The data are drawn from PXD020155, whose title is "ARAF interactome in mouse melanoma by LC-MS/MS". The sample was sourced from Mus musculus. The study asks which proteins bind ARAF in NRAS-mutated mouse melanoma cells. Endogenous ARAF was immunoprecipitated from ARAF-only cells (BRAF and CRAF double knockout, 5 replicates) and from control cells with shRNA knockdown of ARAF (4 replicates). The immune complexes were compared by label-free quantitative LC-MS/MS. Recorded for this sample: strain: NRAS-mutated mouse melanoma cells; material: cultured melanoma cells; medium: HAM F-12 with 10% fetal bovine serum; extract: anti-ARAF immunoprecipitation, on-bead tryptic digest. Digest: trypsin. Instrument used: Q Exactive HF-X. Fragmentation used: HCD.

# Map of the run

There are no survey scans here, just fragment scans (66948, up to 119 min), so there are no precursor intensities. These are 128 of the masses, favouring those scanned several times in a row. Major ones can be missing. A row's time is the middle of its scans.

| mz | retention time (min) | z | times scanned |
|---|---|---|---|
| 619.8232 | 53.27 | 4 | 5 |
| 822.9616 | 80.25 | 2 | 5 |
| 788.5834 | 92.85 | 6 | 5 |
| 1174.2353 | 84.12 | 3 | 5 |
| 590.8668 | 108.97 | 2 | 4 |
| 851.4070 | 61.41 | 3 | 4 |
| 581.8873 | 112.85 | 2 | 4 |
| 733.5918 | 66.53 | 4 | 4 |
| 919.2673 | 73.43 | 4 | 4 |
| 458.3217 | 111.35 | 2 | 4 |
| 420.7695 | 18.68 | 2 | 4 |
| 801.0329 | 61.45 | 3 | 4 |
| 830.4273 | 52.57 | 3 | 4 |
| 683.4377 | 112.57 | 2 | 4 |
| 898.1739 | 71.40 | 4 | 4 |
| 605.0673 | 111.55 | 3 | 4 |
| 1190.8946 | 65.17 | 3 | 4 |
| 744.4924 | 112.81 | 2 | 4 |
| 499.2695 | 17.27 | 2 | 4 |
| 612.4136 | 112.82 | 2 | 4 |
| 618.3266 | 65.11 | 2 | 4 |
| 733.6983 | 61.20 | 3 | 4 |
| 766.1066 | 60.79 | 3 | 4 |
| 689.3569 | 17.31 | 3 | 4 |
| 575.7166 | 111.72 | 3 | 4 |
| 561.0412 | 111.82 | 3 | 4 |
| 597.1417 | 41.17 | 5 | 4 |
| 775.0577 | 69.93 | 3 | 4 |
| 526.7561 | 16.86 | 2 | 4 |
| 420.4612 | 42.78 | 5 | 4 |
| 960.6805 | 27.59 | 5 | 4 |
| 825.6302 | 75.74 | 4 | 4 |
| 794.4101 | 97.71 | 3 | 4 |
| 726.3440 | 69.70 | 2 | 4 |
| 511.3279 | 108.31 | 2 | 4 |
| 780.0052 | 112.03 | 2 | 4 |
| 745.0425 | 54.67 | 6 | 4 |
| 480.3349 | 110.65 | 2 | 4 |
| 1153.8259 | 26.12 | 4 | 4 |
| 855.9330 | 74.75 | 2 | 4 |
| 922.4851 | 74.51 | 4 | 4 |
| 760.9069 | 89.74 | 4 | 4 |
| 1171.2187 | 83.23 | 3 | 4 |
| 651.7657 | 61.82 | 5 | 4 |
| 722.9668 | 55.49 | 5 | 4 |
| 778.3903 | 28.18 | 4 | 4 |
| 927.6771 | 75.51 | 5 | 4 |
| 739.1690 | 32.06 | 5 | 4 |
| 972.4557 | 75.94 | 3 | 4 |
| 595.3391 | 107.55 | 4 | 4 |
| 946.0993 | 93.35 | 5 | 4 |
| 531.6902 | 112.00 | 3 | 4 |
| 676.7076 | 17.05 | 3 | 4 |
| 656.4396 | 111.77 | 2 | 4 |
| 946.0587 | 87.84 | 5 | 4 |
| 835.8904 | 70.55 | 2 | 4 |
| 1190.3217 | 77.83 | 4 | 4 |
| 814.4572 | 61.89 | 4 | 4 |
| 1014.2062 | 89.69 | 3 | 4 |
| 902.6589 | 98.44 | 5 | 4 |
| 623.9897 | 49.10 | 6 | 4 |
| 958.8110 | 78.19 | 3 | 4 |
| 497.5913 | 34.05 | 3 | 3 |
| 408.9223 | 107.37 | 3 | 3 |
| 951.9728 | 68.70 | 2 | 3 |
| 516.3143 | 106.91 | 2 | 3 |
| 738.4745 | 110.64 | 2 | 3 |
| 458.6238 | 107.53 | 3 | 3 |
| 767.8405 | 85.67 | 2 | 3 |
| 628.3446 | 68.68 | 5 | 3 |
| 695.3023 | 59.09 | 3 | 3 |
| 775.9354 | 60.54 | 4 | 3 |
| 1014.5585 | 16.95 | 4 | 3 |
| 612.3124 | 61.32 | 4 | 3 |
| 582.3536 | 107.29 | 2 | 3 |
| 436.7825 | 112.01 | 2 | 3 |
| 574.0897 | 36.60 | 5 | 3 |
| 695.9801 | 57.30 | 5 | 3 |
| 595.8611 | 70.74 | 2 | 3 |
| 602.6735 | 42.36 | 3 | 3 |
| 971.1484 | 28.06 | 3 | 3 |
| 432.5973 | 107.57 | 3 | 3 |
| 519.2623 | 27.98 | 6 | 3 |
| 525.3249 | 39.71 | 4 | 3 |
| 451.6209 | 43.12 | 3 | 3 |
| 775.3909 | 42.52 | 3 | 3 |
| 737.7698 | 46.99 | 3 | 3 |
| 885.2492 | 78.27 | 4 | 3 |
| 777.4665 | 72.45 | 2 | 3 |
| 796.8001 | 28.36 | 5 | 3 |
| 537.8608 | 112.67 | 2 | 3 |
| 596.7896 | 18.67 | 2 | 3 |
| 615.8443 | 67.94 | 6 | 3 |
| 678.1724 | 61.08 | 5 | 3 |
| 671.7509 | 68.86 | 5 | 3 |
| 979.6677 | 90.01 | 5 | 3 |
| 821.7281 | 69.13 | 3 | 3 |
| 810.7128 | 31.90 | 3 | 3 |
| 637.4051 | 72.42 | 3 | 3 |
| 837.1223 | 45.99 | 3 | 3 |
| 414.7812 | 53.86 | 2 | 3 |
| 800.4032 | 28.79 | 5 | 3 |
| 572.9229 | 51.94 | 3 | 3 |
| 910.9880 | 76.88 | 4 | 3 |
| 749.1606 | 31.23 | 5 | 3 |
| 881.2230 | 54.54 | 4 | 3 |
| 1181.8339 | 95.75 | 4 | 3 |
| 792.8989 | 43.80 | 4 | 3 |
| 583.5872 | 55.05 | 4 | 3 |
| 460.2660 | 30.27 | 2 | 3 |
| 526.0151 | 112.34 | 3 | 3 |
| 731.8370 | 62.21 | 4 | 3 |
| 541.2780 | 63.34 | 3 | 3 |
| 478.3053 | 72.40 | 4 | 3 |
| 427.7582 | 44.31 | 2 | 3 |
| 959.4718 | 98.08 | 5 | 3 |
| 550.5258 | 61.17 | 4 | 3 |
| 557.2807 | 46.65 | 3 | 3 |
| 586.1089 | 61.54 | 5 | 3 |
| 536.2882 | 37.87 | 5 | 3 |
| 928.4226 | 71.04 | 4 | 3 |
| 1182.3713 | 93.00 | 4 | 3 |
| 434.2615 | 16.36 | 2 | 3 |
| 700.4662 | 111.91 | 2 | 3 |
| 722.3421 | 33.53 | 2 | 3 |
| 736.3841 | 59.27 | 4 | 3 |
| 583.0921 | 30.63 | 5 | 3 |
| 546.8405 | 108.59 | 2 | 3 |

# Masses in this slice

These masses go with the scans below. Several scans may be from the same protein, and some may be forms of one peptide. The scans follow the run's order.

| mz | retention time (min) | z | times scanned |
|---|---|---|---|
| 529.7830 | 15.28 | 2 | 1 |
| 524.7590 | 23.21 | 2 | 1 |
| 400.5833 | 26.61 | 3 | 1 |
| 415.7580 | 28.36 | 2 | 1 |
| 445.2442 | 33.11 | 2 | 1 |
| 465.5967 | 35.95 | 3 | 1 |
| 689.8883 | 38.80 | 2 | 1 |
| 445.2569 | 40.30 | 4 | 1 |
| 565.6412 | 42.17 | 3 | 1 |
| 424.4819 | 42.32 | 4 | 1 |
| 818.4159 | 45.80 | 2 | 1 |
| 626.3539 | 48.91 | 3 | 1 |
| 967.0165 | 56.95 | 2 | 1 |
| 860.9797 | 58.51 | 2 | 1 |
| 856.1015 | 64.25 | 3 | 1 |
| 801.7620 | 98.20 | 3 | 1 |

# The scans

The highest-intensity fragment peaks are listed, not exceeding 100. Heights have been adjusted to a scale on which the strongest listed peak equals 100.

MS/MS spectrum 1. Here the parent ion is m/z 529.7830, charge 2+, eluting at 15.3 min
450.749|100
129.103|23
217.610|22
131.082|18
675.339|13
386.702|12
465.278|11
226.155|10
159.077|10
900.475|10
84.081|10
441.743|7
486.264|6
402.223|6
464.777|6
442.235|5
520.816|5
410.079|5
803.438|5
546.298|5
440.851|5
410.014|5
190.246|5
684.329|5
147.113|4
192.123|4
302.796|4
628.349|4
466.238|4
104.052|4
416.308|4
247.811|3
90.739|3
Peak identities:
147.113	y1
546.298	y4
675.339	y5
803.438	y6
402.223	y6^2+
450.749	y7^2+
486.264	y8^2+
159.077	b2
129.103	y1-18
441.743	y7-18^2+
442.235	y7-17^2+
131.082	a2
226.155	internal-PK
84.081	immonium K-17
Likeliest peptide: SAPKEQRDK
Probability correct: 99%
Alternatives: none

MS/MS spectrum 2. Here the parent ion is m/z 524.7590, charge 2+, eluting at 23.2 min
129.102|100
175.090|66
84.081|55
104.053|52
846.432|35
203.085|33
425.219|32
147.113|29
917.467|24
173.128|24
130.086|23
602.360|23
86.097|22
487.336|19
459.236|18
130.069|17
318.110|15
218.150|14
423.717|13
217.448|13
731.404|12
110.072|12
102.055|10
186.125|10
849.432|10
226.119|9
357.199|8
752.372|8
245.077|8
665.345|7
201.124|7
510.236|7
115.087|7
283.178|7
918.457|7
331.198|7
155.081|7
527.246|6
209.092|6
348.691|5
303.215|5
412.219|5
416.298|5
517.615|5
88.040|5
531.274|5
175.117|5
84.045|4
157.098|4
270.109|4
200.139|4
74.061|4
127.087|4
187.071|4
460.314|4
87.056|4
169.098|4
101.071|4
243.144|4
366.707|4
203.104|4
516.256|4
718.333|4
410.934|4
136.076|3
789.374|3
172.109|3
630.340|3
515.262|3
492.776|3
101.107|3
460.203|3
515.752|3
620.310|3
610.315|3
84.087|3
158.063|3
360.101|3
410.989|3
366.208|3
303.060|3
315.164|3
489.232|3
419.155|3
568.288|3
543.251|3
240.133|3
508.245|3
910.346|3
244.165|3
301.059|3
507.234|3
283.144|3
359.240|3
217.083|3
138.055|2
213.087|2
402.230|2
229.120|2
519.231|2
Peak identities:
147.113	y1
303.215	y2
416.298	y3
487.336	y4
602.360	y5
731.404	y6
366.208	y6^2+
846.432	y7
423.717	y7^2+
917.467	y8
459.236	y8^2+
203.085	b2
318.110	b3
129.102	y1-18
130.086	y1-17
357.199	y6-18^2+
175.090	a2
515.752	p-18^2+
187.071	internal-AD
217.083	internal-DE-28
245.077	internal-DE
360.101	internal-DED
84.045	immonium E-18
84.081	immonium K-17
86.097	immonium L/I
88.040	immonium D
101.107	immonium K
102.055	immonium E
104.053	immonium M
516.256	p-18^2+ iso1
Likeliest peptide: MADEDALRK
Probability correct: 99%
Alternatives: none

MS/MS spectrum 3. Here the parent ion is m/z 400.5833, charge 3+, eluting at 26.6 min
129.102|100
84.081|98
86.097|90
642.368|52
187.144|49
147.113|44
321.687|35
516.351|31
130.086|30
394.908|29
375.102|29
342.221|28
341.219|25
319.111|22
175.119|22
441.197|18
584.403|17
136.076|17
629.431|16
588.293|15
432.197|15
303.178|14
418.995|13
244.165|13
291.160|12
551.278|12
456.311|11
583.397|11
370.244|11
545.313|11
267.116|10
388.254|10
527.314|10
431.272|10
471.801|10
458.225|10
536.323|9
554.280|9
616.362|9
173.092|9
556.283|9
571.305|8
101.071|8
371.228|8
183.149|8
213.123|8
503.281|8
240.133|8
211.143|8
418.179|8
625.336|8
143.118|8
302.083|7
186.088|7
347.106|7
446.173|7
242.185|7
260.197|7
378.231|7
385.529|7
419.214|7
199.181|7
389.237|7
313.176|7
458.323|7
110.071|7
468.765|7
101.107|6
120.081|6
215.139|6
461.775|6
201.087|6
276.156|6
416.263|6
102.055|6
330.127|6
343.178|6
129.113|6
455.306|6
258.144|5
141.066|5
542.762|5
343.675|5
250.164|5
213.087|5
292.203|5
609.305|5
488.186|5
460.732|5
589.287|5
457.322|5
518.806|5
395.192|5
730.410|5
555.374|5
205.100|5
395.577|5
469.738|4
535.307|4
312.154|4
Peak identities:
147.113	y1
260.197	y2
388.254	y3
516.351	y4
629.431	y5
471.801	y8^2+
536.323	y9^2+
258.144	b2
458.225	b4
571.305	b5
527.314	b9^2+
129.102	y1-18
130.086	y1-17
242.185	y2-18
370.244	y3-18
371.228	y3-17
250.164	y4-17^2+
240.133	b2-18
312.154	b3-17
441.197	b4-17
554.280	b5-17
461.775	b8-18^2+
518.806	b9-17^2+
101.107	a1
394.908	p-17^3+
330.127	internal-EAE
84.081	immonium K-17
86.097	immonium L/I
101.071	immonium Q
102.055	immonium E
Likeliest peptide: KEAEIIKQLK
Probability correct: 99%
Alternatives: none

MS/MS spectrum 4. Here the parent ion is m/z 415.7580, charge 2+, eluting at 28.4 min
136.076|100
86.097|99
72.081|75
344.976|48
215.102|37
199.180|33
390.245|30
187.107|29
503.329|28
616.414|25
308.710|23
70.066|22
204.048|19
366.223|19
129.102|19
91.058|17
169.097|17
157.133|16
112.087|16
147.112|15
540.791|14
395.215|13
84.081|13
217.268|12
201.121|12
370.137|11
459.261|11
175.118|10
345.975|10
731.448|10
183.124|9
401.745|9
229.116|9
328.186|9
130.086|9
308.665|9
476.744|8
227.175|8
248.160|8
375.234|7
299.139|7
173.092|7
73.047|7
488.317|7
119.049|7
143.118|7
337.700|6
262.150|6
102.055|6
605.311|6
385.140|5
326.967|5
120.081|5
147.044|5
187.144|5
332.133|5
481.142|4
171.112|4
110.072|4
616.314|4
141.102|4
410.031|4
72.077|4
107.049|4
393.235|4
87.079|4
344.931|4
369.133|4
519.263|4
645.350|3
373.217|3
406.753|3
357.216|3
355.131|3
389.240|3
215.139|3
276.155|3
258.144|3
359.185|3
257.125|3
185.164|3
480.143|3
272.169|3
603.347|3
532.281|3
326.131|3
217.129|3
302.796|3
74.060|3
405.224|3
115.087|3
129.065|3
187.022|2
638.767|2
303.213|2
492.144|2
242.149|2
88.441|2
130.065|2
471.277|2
Peak identities:
147.112	y1
303.213	y2
390.245	y3
503.329	y4
616.414	y5
308.710	y5^2+
366.223	y6^2+
215.102	b2
328.186	b3
129.102	y1-18
130.086	y1-17
373.217	y3-17
357.216	y6-18^2+
187.107	a2
406.753	p-18^2+
72.081	immonium V
84.081	immonium K-17
86.097	immonium L/I
112.087	immonium R-17
Likeliest peptide: VDLLSRK
Probability correct: 98%
Alternatives: none

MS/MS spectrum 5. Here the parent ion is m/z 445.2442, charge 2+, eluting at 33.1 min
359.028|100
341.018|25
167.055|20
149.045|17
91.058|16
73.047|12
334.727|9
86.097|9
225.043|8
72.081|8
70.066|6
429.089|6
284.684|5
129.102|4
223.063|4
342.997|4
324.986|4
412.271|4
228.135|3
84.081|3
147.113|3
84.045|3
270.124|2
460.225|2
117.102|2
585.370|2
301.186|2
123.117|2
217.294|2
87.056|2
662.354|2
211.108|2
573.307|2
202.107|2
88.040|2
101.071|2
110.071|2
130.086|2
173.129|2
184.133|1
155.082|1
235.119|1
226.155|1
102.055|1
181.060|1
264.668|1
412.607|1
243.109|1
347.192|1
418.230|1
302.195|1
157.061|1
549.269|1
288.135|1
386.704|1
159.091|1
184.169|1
Peak identities:
147.113	y1
347.192	y3
418.230	y4
549.269	y5
662.354	y6
228.135	b2
129.102	y1-18
130.086	y1-17
386.704	y7-18^2+
211.108	b2-17
72.081	immonium V
84.045	immonium E-18
84.081	immonium K-17
86.097	immonium L/I
101.071	immonium Q
102.055	immonium E
Likeliest peptide: VQLMAAEK
Probability correct: 90%
Alternatives: none

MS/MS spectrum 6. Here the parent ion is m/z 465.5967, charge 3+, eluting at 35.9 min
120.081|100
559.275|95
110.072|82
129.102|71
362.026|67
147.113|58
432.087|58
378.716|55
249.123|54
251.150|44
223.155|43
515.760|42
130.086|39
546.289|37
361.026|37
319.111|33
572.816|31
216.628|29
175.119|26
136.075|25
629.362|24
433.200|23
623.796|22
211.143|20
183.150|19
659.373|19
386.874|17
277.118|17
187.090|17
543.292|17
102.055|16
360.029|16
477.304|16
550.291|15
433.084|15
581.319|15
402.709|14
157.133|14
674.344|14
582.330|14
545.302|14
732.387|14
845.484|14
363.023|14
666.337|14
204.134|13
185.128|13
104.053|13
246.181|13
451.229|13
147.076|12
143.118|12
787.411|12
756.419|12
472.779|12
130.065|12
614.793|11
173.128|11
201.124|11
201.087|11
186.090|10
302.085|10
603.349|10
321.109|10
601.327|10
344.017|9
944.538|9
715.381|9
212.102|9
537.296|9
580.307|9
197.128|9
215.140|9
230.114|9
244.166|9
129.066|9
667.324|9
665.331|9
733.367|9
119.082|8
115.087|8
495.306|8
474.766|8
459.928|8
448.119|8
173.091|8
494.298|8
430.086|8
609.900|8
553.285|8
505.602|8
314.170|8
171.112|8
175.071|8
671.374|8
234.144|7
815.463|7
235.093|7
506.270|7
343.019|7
Peak identities:
147.113	y1
234.144	y2
603.349	y5
732.387	y6
845.484	y7
944.538	y8
472.779	y8^2+
537.296	y9^2+
572.816	y10^2+
629.362	y11^2+
251.150	b2
451.229	b4
550.291	b5
474.766	b8^2+
581.319	b10^2+
129.102	y1-18
130.086	y1-17
715.381	y6-17
223.155	a2
459.928	p-17^3+
314.170	internal-LAE
102.055	immonium E
110.072	immonium H
Likeliest peptide: HLAEVLERVNSK
Probability correct: 99%
Alternatives: none

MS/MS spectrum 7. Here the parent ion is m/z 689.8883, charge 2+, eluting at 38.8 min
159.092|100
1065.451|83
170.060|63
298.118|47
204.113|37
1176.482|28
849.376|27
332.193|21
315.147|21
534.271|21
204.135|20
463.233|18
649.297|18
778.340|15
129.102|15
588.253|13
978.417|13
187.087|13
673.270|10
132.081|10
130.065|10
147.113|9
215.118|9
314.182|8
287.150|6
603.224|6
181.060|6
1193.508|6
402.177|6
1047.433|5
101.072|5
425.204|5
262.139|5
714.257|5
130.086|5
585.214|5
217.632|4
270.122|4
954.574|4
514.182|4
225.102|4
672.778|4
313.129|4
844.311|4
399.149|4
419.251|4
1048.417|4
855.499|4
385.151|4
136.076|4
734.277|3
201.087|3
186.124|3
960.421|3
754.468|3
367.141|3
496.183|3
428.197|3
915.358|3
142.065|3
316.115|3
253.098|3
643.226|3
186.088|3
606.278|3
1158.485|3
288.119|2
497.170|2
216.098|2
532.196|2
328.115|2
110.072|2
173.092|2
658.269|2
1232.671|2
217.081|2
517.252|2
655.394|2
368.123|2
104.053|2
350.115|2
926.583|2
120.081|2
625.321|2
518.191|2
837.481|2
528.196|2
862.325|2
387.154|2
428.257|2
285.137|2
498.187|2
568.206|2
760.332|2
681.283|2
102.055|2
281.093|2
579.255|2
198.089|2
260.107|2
Peak identities:
147.113	y1
262.139	y2
425.204	y3
625.321	y5
837.481	y7
655.394	b6
754.468	b7
855.499	b8
428.257	b8^2+
954.574	b9
1232.671	b11
129.102	y1-18
130.086	y1-17
419.251	b8-18^2+
926.583	a9
101.072	immonium Q
136.076	immonium Y
Likeliest peptide: RAVSQIVTVYDK
Probability correct: 90%
Alternatives: none
Likely also present: WQSEAEDAMQGK [z=2] - y2 204.135, b2 315.147, y3 332.193, b3 402.177, y4 463.233, y5 534.271, y6 649.297, y7 778.340, y8 849.376, y9 978.417, y10 1065.451, y11 1193.508

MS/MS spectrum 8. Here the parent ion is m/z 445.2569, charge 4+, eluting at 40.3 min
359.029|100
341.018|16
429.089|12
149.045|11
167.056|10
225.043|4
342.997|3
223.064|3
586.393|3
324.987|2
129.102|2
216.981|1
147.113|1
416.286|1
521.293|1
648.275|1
Peak identities:
147.113	y1
521.293	b4
129.102	y1-18
Likeliest peptide: LNRHLAEVLERVNSK
Probability correct: 60%
Alternatives: none

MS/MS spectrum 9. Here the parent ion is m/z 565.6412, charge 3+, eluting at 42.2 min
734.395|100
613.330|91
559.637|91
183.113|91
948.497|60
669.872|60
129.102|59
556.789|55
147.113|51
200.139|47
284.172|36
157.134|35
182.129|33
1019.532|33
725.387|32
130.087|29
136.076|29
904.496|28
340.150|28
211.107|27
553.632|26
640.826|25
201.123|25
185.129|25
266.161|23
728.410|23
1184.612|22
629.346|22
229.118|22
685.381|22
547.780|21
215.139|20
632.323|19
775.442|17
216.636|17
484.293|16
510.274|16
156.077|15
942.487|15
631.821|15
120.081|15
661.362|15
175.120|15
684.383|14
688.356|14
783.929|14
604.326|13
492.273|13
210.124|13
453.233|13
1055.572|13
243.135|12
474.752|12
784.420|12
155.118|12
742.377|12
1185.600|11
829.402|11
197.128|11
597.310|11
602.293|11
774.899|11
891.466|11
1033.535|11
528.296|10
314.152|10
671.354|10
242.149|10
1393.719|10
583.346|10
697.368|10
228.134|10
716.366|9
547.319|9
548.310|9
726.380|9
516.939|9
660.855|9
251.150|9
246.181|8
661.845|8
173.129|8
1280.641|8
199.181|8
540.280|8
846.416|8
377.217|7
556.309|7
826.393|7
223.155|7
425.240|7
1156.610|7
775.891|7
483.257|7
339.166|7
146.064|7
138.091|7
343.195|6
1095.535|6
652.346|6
Peak identities:
147.113	y1
284.172	y2
484.293	y4
613.330	y10^2+
669.872	y11^2+
734.395	y12^2+
783.929	y13^2+
228.134	b2
583.346	b5
556.789	b9^2+
774.899	b13^2+
129.102	y1-18
130.087	y1-17
266.161	y2-18
604.326	y10-18^2+
661.362	y11-17^2+
725.387	y12-18^2+
210.124	b2-18
211.107	b2-17
339.166	b3-18
340.150	b3-17
453.233	b4-17
483.257	b8-18^2+
1095.535	b9-17
547.780	b9-18^2+
597.310	b10-18^2+
1280.641	b11-18
640.826	b11-18^2+
1393.719	b12-18
697.368	b12-18^2+
200.139	a2
559.637	p-18^3+
173.129	internal-SL-28
183.113	internal-SL-18
201.123	internal-SL
215.139	internal-EL-28
223.155	internal-LH-28
229.118	internal-VE
243.135	internal-EL
251.150	internal-LH
Likeliest peptide: QVELIERDEVSLHK
Probability correct: 99%
Alternatives: none

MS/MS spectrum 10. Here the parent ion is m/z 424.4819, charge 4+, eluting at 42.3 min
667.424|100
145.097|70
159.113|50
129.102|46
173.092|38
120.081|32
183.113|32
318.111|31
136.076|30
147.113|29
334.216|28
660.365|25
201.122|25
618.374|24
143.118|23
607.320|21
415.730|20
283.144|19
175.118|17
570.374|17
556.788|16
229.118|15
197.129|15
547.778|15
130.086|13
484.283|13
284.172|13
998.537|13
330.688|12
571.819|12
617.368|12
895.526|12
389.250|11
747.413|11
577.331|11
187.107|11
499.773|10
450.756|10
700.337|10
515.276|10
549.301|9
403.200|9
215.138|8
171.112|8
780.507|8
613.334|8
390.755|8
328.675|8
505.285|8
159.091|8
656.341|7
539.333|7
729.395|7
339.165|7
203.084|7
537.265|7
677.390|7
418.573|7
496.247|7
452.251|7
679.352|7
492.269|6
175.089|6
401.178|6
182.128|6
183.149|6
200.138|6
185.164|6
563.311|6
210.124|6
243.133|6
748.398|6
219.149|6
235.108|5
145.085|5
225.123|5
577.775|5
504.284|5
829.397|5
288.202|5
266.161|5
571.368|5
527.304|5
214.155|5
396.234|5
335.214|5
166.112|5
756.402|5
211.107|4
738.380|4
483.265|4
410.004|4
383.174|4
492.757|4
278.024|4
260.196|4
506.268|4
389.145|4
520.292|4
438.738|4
Same neutral mass as scan 9, at another charge and at about the same time. The peaks in common include that scan's b9^2+, y1, y2, y4 and y10^2+.
Peak identities:
147.113	y1
284.172	y2
484.283	y4
613.334	y10^2+
492.269	b8^2+
556.788	b9^2+
129.102	y1-18
130.086	y1-17
266.161	y2-18
210.124	b2-18
211.107	b2-17
339.165	b3-18
452.251	b4-18
483.265	b8-18^2+
547.778	b9-18^2+
200.138	a2
Likeliest peptide: QVELIERDEVSLHK
Probability correct: 90%
Alternatives: none

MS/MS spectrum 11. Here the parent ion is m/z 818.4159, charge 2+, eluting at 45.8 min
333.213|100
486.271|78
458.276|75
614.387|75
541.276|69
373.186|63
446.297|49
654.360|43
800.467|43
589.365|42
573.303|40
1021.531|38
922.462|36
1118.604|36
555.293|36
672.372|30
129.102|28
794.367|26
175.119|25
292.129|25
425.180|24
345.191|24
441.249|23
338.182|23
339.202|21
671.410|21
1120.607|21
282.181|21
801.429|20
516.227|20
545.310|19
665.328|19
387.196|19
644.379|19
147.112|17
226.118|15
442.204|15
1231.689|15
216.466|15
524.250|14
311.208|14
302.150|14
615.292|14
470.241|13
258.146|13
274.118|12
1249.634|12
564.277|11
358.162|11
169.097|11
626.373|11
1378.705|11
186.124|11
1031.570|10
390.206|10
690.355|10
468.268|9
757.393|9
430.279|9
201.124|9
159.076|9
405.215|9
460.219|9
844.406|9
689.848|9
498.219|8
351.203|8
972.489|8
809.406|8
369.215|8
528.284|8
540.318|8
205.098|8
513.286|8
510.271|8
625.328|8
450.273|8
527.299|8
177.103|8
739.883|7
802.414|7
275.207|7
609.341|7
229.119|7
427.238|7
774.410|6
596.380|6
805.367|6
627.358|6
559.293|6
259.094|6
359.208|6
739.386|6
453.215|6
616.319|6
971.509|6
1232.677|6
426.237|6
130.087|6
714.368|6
Peak identities:
175.119	y1
338.182	y2
564.277	y4
665.328	y5
794.367	y6
922.462	y7
1021.531	y8
1120.607	y9
1249.634	y10
625.328	y10^2+
1378.705	y11
689.848	y11^2+
739.386	y12^2+
159.076	b2
258.146	b3
516.227	b5
615.292	b6
714.368	b7
971.509	b9
453.215	y7-17^2+
616.319	y10-18^2+
498.219	b5-18
809.406	p-18^2+
690.355	y11^2+ iso1
739.883	y12^2+ iso1
Likeliest peptide: SAVEEVVKETPEYR
Probability correct: 99%
Alternatives: none
Likely also present: GFSLLSAEDKEALKK [z=2] - y1 147.112, b2 205.098, y2 275.207, b3 292.129, b4 405.215, y9 1031.570, y10 1118.604, y11 1231.689

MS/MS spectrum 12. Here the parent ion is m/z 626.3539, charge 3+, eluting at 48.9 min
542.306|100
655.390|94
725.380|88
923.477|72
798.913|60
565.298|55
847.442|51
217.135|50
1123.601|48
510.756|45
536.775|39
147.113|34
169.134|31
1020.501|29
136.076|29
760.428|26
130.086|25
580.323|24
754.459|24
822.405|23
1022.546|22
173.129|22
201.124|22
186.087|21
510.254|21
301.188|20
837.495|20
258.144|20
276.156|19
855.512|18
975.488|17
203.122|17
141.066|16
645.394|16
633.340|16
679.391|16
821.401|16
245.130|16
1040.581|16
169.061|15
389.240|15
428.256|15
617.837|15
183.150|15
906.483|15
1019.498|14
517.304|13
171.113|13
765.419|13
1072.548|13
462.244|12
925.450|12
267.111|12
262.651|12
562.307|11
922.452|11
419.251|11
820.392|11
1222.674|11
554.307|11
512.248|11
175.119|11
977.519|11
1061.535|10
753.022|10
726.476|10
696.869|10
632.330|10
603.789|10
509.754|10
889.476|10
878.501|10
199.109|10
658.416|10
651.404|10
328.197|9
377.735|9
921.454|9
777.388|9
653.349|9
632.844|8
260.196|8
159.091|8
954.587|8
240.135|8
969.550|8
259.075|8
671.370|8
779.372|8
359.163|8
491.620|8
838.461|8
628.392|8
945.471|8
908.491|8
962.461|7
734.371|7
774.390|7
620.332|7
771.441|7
Compared with scan 7, this peptide measures about 498.28 Da heavier. Recurring here: that scan's b6, b7, b8, b8^2+, b9 and y1. Moved by the same mass: scan 7's y2 to 760.428 (y6 here), y3 to 923.477 (y7 here), y5 to 1123.601 (y9 here).
Peak identities:
147.113	y1
276.156	y2
517.304	y4
645.394	y5
760.428	y6
923.477	y7
462.244	y7^2+
1022.546	y8
1123.601	y9
562.307	y9^2+
1222.674	y10
542.306	b5
655.390	b6
328.197	b6^2+
754.459	b7
377.735	b7^2+
855.512	b8
428.256	b8^2+
954.587	b9
130.086	y1-17
258.144	y2-18
262.651	b5-18^2+
837.495	b8-18
419.251	b8-18^2+
136.076	immonium Y
Likeliest peptide: RAVSQIVTVYDKLQEK
Probability correct: 98%
Alternatives: none

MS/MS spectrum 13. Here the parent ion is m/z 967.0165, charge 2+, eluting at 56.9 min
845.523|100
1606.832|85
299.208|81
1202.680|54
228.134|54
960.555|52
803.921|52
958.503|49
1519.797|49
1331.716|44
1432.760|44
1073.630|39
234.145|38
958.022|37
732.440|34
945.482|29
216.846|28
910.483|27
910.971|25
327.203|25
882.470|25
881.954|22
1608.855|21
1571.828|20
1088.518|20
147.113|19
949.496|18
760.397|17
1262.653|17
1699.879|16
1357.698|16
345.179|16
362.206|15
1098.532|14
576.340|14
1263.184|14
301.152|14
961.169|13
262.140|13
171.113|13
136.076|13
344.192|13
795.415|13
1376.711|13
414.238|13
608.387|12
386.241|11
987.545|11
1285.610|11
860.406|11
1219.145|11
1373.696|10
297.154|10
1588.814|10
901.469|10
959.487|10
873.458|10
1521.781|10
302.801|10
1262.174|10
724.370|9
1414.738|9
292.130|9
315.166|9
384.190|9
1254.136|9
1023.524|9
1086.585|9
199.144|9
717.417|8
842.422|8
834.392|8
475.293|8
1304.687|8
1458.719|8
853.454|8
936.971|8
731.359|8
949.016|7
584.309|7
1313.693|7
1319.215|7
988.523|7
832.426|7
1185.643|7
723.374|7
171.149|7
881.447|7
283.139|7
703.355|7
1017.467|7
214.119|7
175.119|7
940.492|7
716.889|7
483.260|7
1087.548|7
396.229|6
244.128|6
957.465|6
Peak identities:
147.113	y1
234.145	y2
362.206	y3
475.293	y4
576.340	y5
732.440	y6
845.523	y7
960.555	y8
1073.630	y9
1202.680	y10
1331.716	y11
1432.760	y12
716.889	y12^2+
1519.797	y13
760.397	y13^2+
1606.832	y14
803.921	y14^2+
853.454	y15^2+
881.954	y16^2+
910.483	y17^2+
171.113	b2
228.134	b3
327.203	b4
414.238	b5
731.359	b8
860.406	b9
1088.518	b11
1357.698	b13
1571.828	b15
1699.879	b16
344.192	y3-18
345.179	y3-17
1185.643	y10-17
1313.693	y11-18
1414.738	y12-18
1588.814	y14-18
795.415	y14-17^2+
873.458	y16-17^2+
901.469	y17-18^2+
396.229	b5-18
483.260	b6-18
584.309	b7-18
299.208	a4
386.241	a5
958.022	p-18^2+
958.503	p-17^2+
214.119	internal-GGV
244.128	internal-GVS
301.152	internal-GGVS
Likeliest peptide: LGGVSSTEELDIRTLQSK
Probability correct: 99%
Alternatives: none

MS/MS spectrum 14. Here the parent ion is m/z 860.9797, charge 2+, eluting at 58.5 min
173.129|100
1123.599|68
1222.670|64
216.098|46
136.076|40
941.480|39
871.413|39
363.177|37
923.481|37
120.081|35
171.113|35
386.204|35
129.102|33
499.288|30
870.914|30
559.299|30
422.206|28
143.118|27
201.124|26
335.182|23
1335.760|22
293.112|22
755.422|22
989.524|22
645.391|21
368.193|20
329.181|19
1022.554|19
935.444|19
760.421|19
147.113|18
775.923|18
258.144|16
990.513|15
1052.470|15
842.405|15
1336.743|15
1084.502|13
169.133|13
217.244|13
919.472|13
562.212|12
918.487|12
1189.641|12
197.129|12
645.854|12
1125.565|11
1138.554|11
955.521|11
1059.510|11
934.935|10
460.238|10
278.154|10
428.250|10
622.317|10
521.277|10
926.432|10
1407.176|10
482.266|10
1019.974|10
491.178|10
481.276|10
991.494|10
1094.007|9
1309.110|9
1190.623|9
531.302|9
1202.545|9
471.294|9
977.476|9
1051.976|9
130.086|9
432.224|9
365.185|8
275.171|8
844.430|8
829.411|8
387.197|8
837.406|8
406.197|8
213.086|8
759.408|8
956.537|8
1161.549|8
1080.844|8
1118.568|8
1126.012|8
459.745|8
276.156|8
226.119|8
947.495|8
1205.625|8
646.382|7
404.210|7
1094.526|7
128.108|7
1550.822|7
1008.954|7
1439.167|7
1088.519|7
Against scan 12, the neutral mass is about 156.10 Da lighter. Recurring here: that scan's y1, y2, y5, y6, y7, y8, y9 and y10. Shifted by that mass: scan 12's b5 to 386.204 (b4 here), b6 to 499.288 (b5 here).
Peak identities:
147.113	y1
276.156	y2
404.210	y3
645.391	y5
760.421	y6
923.481	y7
1022.554	y8
1123.599	y9
1222.670	y10
1335.760	y11
775.923	y13^2+
171.113	b2
258.144	b3
386.204	b4
499.288	b5
129.102	y1-18
130.086	y1-17
368.193	b4-18
481.276	b5-18
482.266	b5-17
143.118	a2
471.294	a5
329.181	internal-SQI
428.250	internal-VSQI
136.076	immonium Y
Likeliest peptide: AVSQIVTVYDKLQEK
Probability correct: 99%
Alternatives: none
Likely also present: TVPGAHPVPVYAFSM[+15.9949]QGPTYREEASQTVGSMK [z=4] - b2 201.124, y2 278.154, y3 365.185, y4 422.206, y5 521.277, b12 1189.641

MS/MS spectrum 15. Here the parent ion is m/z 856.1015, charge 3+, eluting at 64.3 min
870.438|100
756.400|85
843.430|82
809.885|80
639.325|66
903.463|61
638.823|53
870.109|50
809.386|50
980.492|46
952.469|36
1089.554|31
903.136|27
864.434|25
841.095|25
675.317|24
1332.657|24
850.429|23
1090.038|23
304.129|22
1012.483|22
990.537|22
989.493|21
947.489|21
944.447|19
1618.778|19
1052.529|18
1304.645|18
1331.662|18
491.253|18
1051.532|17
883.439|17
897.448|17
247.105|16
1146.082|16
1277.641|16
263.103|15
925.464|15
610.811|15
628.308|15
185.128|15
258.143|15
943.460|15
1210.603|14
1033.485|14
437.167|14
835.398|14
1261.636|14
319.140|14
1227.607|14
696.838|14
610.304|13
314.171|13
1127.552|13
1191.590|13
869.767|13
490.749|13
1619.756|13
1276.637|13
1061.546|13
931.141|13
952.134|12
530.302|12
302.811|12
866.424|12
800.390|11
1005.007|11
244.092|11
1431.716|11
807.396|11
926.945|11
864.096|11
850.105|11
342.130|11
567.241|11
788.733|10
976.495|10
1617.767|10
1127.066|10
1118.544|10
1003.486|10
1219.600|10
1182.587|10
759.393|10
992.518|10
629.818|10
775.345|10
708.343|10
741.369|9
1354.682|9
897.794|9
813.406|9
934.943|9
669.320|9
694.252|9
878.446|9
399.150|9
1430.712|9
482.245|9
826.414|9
Peak identities:
741.369	y12^2+
947.489	y15^2+
1005.007	y16^2+
1061.546	y17^2+
1127.066	y18^2+
1191.590	y19^2+
185.128	b2
314.171	b3
878.446	b15^2+
1089.554	b18^2+
1146.082	b19^2+
1210.603	b20^2+
258.143	y2-18
1052.529	y17-18^2+
1118.544	y18-17^2+
1182.587	y19-18^2+
1012.483	b17-17^2+
850.105	p-18^3+
850.429	p-17^3+
Likeliest peptide: LAEMLDQRQAIEDELREHIEK
Probability correct: 90%
Alternatives: none
Likely also present: SSFDQM[+15.9949]VSGTSFQRLIPEDGPAAHSPEQVQR [z=4] - b4 437.167, y4 530.302, y6 756.400, y7 843.430, y8 980.492, y9 1051.532, y12 1276.637, y15 1617.767

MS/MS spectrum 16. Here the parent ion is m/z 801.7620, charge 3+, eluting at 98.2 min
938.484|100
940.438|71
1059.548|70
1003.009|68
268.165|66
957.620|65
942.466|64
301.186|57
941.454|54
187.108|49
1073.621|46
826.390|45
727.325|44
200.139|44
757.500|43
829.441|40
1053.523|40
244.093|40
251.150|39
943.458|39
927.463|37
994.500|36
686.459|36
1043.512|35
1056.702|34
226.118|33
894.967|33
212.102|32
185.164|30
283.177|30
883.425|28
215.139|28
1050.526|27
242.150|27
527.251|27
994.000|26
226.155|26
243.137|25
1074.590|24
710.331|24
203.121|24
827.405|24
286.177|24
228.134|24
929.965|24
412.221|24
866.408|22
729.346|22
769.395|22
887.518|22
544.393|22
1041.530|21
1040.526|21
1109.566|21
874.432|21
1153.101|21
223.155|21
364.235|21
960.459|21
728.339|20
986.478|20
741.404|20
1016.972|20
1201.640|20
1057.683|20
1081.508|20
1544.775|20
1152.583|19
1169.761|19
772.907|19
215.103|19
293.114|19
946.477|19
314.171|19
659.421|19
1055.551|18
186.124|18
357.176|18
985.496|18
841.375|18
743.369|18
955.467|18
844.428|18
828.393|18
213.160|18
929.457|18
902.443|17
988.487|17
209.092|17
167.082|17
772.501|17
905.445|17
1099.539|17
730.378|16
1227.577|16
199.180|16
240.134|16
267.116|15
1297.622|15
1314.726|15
Peak identities:
544.393	y4
659.421	y5
772.501	y6
887.518	y7
1073.621	y8
772.907	y12^2+
829.441	y13^2+
894.967	y14^2+
938.484	y15^2+
1003.009	y16^2+
1059.548	y17^2+
1152.583	y19^2+
187.108	b2
286.177	b3
994.500	b17^2+
200.139	y3-17^2+
929.965	y15-17^2+
994.000	y16-18^2+
1050.526	y17-18^2+
268.165	b3-18
985.496	b17-18^2+
357.176	internal-DLQ
Likeliest peptide: VSVLESMIDDLQWDIDKIRK
Probability correct: 99%
Alternatives: none

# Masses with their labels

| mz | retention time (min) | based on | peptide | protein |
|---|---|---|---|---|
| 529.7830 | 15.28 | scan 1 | SAPKEQRDK | Rnf20 (or a close relative) |
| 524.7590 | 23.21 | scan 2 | MADEDALRK | Rnf20 |
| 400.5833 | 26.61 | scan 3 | KEAEIIKQLK | Rnf20 |
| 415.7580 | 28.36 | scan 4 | VDLLSRK | Rnf20 (or a close relative) |
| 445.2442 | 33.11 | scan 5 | VQLMAAEK | Rnf20 |
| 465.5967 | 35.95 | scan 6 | HLAEVLERVNSK | Rnf20 |
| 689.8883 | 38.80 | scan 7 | RAVSQIVTVYDK | Rnf20 |
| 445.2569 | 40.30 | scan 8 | LNRHLAEVLERVNSK (uncertain) | Rnf20, if the peptide is right |
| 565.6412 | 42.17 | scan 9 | QVELIERDEVSLHK | Rnf20 |
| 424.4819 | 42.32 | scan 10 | QVELIERDEVSLHK | Rnf20 |
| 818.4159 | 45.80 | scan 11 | SAVEEVVKETPEYR | Rnf20 |
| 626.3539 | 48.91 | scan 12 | RAVSQIVTVYDKLQEK | Rnf20 |
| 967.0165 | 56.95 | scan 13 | LGGVSSTEELDIRTLQSK | Rnf20 |
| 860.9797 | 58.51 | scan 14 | AVSQIVTVYDKLQEK | Rnf20 |
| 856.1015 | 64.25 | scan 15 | LAEMLDQRQAIEDELREHIEK | Rnf20 |
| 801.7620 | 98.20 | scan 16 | VSVLESMIDDLQWDIDKIRK | Rnf20 |

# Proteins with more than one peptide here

- Scans 1, 2, 3, 4, 5, 6, 7, 9, 10, 11, 12, 13, 14, 15 and 16: 14 peptides of E3 ubiquitin-protein ligase BRE1A (Rnf20, Q5DTM8). These scans cover residues 37-54, 58-78, 183-205, 264-283, 291-302, 369-382, 419-432, 619-628, 650-666 and 693-701 of its 973 residues. 2 of the peptides could also come from a close relative. Scan 8 may belong here too.